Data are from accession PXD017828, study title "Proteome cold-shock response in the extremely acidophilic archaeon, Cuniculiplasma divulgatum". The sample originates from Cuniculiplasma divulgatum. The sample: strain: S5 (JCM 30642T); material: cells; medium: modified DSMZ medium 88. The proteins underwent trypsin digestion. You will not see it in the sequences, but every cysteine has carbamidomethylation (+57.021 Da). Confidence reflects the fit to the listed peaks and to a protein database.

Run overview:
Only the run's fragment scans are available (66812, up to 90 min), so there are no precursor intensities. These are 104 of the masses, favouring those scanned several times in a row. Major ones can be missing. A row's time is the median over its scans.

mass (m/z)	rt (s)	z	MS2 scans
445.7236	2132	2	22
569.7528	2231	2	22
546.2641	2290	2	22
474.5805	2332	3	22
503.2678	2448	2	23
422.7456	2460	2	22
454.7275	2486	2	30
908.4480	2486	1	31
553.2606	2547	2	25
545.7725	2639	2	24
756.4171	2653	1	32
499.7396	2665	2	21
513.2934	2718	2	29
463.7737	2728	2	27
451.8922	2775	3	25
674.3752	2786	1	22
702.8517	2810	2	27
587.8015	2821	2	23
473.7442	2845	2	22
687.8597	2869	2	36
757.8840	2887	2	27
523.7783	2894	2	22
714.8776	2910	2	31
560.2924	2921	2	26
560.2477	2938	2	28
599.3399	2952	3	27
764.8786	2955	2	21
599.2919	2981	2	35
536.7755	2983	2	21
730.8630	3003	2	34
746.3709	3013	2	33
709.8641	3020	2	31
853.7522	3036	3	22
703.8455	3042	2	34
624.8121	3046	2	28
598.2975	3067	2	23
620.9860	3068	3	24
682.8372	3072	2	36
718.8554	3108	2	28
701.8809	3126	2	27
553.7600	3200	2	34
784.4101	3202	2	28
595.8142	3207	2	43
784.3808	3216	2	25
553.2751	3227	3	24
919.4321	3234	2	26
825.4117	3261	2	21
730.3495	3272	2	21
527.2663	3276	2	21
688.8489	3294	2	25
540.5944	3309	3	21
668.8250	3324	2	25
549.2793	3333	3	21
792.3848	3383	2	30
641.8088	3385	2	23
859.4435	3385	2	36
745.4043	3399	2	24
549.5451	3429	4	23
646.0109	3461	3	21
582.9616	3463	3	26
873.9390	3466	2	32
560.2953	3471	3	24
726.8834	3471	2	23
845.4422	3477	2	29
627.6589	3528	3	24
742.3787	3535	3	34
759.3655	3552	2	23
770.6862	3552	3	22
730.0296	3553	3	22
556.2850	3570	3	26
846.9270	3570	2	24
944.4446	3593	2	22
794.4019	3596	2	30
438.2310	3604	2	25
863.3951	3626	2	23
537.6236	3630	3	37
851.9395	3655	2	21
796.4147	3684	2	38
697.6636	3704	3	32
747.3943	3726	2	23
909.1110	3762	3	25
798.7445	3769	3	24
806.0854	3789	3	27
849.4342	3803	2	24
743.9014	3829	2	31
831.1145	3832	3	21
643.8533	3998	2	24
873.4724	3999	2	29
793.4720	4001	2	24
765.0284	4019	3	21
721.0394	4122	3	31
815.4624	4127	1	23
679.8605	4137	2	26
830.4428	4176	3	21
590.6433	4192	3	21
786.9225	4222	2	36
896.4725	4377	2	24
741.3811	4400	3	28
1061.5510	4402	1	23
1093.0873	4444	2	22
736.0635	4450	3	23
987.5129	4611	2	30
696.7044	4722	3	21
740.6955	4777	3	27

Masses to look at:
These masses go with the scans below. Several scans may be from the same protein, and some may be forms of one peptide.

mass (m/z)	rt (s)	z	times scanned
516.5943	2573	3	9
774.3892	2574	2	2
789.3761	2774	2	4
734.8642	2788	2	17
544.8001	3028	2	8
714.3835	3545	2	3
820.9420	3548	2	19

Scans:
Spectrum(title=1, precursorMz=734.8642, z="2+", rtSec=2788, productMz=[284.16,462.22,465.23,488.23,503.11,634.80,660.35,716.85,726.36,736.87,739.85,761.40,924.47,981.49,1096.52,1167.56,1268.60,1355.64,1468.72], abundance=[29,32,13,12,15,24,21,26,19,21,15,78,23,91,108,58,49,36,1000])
Best candidate: ISTADGYTVVDAEK (prob. 0.99)
Source protein: 2-oxoglutarate ferredoxin oxidoreductase subunit beta (CSP5_1378, A0A1N5VI16)
Fragment matches: 462.22 [y4+] | 660.35 [y6+] | 761.40 [y7+] | 924.47 [y8+] | 981.49 [y9+] | 1096.52 [y10+] | 1167.56 [y11+] | 1268.60 [y12+] | 634.80 [y12++] | 1355.64 [y13+] | 488.23 [b5+] | 284.16 [b3-H2O+] | 726.36 [precursor-NH3++] | 1468.72 [precursor+]

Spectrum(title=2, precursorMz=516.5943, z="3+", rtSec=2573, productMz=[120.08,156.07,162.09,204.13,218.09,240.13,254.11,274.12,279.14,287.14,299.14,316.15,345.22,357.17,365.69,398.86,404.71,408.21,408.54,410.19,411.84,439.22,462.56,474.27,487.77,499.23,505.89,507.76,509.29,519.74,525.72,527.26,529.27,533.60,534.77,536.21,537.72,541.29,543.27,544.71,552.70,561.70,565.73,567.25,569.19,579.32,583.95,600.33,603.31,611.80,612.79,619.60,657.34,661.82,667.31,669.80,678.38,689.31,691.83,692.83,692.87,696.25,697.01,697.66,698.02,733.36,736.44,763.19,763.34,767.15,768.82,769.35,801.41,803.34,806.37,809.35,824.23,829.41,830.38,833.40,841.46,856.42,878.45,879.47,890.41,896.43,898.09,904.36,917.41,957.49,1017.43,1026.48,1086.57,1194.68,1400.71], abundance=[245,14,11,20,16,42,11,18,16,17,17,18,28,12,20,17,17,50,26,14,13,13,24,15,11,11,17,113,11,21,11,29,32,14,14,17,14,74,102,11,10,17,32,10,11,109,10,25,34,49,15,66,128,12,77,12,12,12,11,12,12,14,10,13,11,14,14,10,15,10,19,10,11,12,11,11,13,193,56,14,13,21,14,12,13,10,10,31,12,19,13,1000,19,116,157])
Best candidate: FSNLEKPEEVAER (prob. 0.99)
Source protein: Uncharacterized protein (CPM_1695, A0A1N5W9T0)
Fragment matches: 474.27 [y4+] | 603.31 [y5+] | 829.41 [y7+] | 957.49 [y8+] | 657.34 [y11++] | 1400.71 [y12+] | 287.14 [y2-NH3+] | 534.77 [y9-H2O++]

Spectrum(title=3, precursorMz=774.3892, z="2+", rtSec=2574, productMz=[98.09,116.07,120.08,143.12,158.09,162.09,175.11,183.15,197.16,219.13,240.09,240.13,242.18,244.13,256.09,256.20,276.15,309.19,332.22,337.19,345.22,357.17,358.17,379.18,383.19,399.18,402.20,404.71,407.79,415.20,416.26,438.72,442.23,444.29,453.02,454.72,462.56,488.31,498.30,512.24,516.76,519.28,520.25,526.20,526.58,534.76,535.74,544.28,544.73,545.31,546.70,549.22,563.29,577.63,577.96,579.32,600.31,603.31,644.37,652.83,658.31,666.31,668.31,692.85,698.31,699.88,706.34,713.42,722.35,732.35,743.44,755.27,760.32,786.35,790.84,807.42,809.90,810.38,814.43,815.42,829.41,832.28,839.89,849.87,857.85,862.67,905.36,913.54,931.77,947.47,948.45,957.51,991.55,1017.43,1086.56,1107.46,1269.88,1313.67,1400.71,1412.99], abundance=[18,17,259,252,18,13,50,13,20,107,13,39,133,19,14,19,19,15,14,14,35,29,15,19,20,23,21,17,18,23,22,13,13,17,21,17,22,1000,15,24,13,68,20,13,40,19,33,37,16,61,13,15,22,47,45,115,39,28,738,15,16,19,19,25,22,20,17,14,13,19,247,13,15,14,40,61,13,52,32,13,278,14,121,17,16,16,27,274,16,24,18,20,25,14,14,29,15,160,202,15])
Same neutral mass as scan 2, in a different charge state and at about the same time. The peaks in common include scan 2's y5+, y7+, y8+ and y12+.
Best candidate: FSNLEKPEEVAER (prob. 0.90)
Source protein: Uncharacterized protein (CPM_1695, A0A1N5W9T0)
Fragment matches: 603.31 [y5+] | 732.35 [y6+] | 829.41 [y7+] | 415.20 [y7++] | 957.51 [y8+] | 1086.56 [y9+] | 600.31 [y10++] | 1313.67 [y11+] | 1400.71 [y12+] | 358.17 [y3-NH3+]

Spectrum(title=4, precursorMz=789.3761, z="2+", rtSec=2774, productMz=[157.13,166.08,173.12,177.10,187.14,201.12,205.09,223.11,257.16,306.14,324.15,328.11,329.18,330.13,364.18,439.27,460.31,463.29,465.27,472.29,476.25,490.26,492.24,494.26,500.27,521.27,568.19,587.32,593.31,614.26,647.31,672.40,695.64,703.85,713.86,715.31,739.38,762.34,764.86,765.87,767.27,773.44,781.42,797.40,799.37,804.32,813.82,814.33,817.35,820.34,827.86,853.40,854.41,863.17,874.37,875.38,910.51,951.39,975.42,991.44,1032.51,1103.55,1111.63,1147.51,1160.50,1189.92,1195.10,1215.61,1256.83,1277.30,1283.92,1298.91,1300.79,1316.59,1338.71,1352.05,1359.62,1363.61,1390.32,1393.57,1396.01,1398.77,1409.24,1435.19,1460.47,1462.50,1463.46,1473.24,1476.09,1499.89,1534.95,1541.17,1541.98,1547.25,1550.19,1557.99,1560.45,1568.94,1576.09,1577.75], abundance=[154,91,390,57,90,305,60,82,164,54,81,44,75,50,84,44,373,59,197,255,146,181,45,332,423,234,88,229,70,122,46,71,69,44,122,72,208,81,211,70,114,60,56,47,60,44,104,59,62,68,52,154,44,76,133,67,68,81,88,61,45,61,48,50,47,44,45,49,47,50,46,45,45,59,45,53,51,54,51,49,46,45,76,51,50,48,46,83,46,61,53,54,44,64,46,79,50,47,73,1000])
Best candidate: TIMETDSNVPESVR (prob. 0.90)
Source protein: NurA nuclease (CPM_0648, A0A1N5TSC8)
Fragment matches: 490.26 [y4+] | 587.32 [y5+] | 1103.55 [y10+] | 1363.61 [y12+] | 991.44 [b9+] | 257.16 [y2-NH3+] | 874.37 [b8-H2O+] | 187.14 [a2+] | 1577.75 [precursor+]

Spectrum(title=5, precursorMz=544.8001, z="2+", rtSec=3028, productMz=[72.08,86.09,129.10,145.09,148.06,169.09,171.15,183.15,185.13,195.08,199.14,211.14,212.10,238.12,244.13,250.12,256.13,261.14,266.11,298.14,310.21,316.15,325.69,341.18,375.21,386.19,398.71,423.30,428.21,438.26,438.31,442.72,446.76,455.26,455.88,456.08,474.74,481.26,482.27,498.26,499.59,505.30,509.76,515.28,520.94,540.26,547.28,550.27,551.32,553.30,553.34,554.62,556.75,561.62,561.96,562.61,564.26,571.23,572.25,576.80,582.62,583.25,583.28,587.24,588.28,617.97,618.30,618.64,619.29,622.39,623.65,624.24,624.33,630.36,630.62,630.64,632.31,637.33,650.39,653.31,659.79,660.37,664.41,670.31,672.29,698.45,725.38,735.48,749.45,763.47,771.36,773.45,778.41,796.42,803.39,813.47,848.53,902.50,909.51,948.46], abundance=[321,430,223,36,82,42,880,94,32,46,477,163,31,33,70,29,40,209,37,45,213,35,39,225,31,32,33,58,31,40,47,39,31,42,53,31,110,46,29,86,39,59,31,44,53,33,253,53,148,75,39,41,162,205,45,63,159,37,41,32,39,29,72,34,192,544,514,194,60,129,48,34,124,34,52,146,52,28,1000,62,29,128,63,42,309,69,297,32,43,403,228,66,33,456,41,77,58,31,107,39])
Best candidate: VSEILGISDR (prob. 0.90)
Source protein: Uncharacterized protein (CPM_1695, A0A1N5W9T0)
Fragment matches: 547.28 [y5+] | 660.37 [y6+] | 773.45 [y7+] | 316.15 [b3+] | 169.09 [b2-H2O+] | 298.14 [b3-H2O+]

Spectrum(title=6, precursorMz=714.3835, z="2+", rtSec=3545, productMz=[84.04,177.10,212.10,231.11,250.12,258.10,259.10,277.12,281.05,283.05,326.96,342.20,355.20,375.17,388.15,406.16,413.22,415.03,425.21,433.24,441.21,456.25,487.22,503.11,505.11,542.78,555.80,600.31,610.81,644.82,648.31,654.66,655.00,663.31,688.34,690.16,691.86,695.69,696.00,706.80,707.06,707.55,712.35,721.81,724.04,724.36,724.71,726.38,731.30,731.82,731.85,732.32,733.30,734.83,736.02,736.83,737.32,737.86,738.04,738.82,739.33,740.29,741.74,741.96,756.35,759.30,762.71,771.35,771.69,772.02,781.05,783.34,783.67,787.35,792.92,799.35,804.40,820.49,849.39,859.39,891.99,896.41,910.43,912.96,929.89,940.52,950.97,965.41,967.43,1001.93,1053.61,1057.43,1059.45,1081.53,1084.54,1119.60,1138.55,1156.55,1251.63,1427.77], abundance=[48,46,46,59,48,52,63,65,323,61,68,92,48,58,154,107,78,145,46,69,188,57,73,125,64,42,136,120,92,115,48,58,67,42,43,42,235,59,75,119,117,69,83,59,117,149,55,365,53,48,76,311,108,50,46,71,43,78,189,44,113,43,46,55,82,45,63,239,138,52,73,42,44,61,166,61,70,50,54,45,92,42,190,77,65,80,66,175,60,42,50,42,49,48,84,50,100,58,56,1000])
Best candidate: PNYLQIVPAEQR (prob. 0.30); or something unlisted (prob. 0.70)
Source protein: 2-oxoglutarate ferredoxin oxidoreductase subunit beta (CSP5_1378, A0A1N5VI16), if the peptide is right
Fragment matches: 600.31 [y5+] | 940.52 [y8+] | 1053.61 [y9+] | 212.10 [b2+] | 375.17 [b3+] | 1427.77 [precursor+]

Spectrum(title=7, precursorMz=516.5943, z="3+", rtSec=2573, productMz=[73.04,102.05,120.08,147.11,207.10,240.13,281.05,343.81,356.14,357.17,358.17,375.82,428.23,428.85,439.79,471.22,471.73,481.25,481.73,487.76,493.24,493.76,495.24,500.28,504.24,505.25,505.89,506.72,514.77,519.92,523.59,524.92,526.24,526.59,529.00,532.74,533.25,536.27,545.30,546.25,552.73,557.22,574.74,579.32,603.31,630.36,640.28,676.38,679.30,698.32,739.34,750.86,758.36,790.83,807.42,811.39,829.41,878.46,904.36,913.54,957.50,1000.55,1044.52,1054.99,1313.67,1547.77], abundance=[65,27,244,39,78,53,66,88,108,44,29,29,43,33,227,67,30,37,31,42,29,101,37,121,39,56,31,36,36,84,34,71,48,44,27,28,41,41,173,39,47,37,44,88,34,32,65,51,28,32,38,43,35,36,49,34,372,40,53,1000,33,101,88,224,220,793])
The same precursor as scan 2 and at about the same time. Shared peaks include that scan's y5+, y7+ and y8+.
Best candidate: FSNLEKPEEVAER (prob. 0.90)
Source protein: Uncharacterized protein (CPM_1695, A0A1N5W9T0)
Fragment matches: 603.31 [y5+] | 829.41 [y7+] | 957.50 [y8+] | 1313.67 [y11+] | 358.17 [y3-NH3+] | 811.39 [y7-H2O+] | 1547.77 [precursor+]

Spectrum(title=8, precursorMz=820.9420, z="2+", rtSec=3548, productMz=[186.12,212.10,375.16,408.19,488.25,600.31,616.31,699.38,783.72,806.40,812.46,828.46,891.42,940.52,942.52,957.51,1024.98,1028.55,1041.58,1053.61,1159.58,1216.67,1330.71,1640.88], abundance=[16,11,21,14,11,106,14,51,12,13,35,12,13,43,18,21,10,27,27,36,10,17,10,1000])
Best candidate: NVPNYLQIVPAEQR (prob. 0.99)
Source protein: 2-oxoglutarate ferredoxin oxidoreductase subunit beta (CSP5_1378, A0A1N5VI16)
Fragment matches: 600.31 [y5+] | 699.38 [y6+] | 812.46 [y7+] | 940.52 [y8+] | 1053.61 [y9+] | 1216.67 [y10+] | 1330.71 [y11+] | 942.52 [b8+] | 1041.58 [b9+] | 408.19 [b4-NH3+] | 186.12 [a2+] | 1640.88 [precursor+] | 375.16 [int PNY] | 616.31 [int PNYLQ]

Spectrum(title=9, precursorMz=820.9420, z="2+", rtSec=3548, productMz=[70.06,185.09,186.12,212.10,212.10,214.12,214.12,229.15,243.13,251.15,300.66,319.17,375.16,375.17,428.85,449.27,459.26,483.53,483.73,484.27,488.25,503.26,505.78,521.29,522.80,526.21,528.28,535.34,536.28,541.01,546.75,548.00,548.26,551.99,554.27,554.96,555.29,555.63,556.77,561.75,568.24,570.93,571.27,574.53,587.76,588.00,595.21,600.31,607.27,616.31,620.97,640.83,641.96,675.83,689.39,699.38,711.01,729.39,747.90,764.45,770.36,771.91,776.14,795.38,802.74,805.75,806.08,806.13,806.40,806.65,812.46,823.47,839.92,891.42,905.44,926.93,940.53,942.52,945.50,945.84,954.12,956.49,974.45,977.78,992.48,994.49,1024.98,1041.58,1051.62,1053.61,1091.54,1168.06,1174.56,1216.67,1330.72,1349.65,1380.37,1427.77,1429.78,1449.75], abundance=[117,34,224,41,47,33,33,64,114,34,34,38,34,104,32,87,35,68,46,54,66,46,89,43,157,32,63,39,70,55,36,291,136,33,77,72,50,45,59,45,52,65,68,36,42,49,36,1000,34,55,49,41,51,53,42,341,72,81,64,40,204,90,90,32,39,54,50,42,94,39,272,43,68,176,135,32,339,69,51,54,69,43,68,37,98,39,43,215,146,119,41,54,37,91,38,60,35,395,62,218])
The same precursor as scan 8 and at about the same time. Shared peaks include that scan's b9+, y5+, y6+, y7+, y8+, y9+, y10+ and y11+.
Best candidate: NVPNYLQIVPAEQR (prob. 0.99)
Source protein: 2-oxoglutarate ferredoxin oxidoreductase subunit beta (CSP5_1378, A0A1N5VI16)
Fragment matches: 503.26 [y4+] | 600.31 [y5+] | 699.38 [y6+] | 812.46 [y7+] | 940.53 [y8+] | 1053.61 [y9+] | 1216.67 [y10+] | 1330.72 [y11+] | 1427.77 [y12+] | 214.12 [b2+] | 1041.58 [b9+] | 1449.75 [b13-NH3+] | 186.12 [a2+] | 375.17 [int PNY] | 488.25 [int PNYL] | 616.31 [int PNYLQ] | 729.39 [int PNYLQI]

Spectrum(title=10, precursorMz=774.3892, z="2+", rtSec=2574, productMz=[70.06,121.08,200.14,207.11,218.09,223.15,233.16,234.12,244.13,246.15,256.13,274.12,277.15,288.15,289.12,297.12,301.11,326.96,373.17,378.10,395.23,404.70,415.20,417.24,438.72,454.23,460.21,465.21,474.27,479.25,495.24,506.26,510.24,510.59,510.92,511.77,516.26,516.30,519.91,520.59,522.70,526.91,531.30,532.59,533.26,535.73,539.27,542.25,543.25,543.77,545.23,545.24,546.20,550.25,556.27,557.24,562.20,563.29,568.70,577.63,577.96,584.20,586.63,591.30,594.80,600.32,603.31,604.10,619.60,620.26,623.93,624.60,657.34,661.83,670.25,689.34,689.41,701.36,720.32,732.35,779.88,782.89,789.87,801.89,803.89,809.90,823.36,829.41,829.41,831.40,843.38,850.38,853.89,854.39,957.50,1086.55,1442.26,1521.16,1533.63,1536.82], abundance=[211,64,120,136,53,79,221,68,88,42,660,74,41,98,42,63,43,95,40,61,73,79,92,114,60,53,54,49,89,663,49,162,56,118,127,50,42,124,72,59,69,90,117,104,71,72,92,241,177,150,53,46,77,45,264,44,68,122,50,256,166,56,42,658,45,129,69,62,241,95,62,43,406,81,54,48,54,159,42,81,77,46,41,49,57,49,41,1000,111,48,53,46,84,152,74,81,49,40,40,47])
Same precursor as scan 3 and at about the same time. Recurring here: that scan's y5+, y6+, y7+, y7++, y8+, y9+ and y10++.
Best candidate: FSNLEKPEEVAER (prob. 0.99)
Source protein: Uncharacterized protein (CPM_1695, A0A1N5W9T0)
Fragment matches: 474.27 [y4+] | 603.31 [y5+] | 732.35 [y6+] | 829.41 [y7+] | 415.20 [y7++] | 957.50 [y8+] | 479.25 [y8++] | 1086.55 [y9+] | 543.77 [y9++] | 600.32 [y10++] | 657.34 [y11++] | 701.36 [b6-H2O+]

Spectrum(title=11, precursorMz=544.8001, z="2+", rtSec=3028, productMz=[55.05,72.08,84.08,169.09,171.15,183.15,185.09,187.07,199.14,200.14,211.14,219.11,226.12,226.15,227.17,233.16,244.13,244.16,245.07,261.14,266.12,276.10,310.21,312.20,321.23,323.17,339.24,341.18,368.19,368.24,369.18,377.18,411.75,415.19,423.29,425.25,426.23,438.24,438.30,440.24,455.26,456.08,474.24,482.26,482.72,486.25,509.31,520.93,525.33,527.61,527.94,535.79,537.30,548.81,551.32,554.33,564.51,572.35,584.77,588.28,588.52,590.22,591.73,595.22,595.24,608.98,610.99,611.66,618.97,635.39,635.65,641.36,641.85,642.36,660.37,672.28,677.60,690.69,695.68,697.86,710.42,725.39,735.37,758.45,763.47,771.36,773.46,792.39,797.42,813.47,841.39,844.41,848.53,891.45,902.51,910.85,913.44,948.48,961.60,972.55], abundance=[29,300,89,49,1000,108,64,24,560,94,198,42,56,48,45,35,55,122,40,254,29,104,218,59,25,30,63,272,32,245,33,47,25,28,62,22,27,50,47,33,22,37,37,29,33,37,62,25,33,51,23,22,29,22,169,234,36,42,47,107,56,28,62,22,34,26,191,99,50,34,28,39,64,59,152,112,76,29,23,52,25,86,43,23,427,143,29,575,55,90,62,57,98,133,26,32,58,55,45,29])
Best candidate: VSEILGISDR (prob. 0.90)
Source protein: Uncharacterized protein (CPM_1695, A0A1N5W9T0)
Fragment matches: 377.18 [y3+] | 660.37 [y6+] | 773.46 [y7+] | 902.51 [y8+] | 642.36 [y6-H2O+] | 486.25 [y9-H2O++] | 535.79 [precursor-H2O++]

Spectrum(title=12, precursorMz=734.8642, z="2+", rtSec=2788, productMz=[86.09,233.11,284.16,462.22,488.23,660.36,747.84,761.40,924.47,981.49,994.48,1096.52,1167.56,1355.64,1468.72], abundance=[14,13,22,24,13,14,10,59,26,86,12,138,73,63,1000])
Same precursor as scan 1 and at about the same time. The peaks in common include scan 1's y4+, y6+, y7+, y8+, y9+, y10+, y11+ and y13+.
Best candidate: ISTADGYTVVDAEK (prob. 0.99)
Source protein: 2-oxoglutarate ferredoxin oxidoreductase subunit beta (CSP5_1378, A0A1N5VI16)
Fragment matches: 462.22 [y4+] | 660.36 [y6+] | 761.40 [y7+] | 924.47 [y8+] | 981.49 [y9+] | 1096.52 [y10+] | 1167.56 [y11+] | 1355.64 [y13+] | 488.23 [b5+] | 284.16 [b3-H2O+] | 1468.72 [precursor+]

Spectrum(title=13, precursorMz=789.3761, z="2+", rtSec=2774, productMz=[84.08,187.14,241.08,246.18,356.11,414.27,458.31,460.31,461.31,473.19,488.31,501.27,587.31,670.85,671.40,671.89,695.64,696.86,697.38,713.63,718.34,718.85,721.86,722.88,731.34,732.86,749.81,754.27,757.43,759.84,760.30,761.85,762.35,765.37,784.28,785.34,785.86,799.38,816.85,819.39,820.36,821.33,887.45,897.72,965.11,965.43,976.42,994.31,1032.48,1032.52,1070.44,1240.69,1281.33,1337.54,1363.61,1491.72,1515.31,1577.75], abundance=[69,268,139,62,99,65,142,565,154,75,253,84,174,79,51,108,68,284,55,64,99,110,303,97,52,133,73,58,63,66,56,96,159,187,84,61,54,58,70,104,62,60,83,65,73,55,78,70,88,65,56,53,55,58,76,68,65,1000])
Best candidate: TIMETDSNVPESVR (prob. 0.60); or something unlisted (prob. 0.40)
Source protein: NurA nuclease (CPM_0648, A0A1N5TSC8), if the peptide is right
Fragment matches: 587.31 [y5+] | 887.45 [y8+] | 1363.61 [y12+] | 187.14 [a2+] | 1577.75 [precursor+]

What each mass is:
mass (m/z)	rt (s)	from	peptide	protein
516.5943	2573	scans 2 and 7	FSNLEKPEEVAER	Uncharacterized protein (A0A1N5W9T0)
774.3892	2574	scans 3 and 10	FSNLEKPEEVAER	Uncharacterized protein (A0A1N5W9T0)
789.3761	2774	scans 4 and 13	TIMETDSNVPESVR	NurA nuclease (A0A1N5TSC8)
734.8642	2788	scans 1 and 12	ISTADGYTVVDAEK	2-oxoglutarate ferredoxin oxidoreductase subunit beta (A0A1N5VI16)
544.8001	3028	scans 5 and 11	VSEILGISDR	Uncharacterized protein (A0A1N5W9T0)
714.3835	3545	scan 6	PNYLQIVPAEQR (only a guess)	2-oxoglutarate ferredoxin oxidoreductase subunit beta (A0A1N5VI16), if the peptide is right
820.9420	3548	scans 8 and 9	NVPNYLQIVPAEQR	2-oxoglutarate ferredoxin oxidoreductase subunit beta (A0A1N5VI16)

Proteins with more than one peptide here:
- Scans 1, 8, 9 and 12: 2 peptides of 2-oxoglutarate ferredoxin oxidoreductase subunit beta (CSP5_1378, A0A1N5VI16). These scans cover residues 273-300 of its 308 residues. Scan 6 may belong here too.
- Scans 2, 3, 5, 7, 10 and 11: 2 peptides of Uncharacterized protein (CPM_1695, A0A1N5W9T0). These scans cover residues 10-22 and 66-75 of its 90 residues.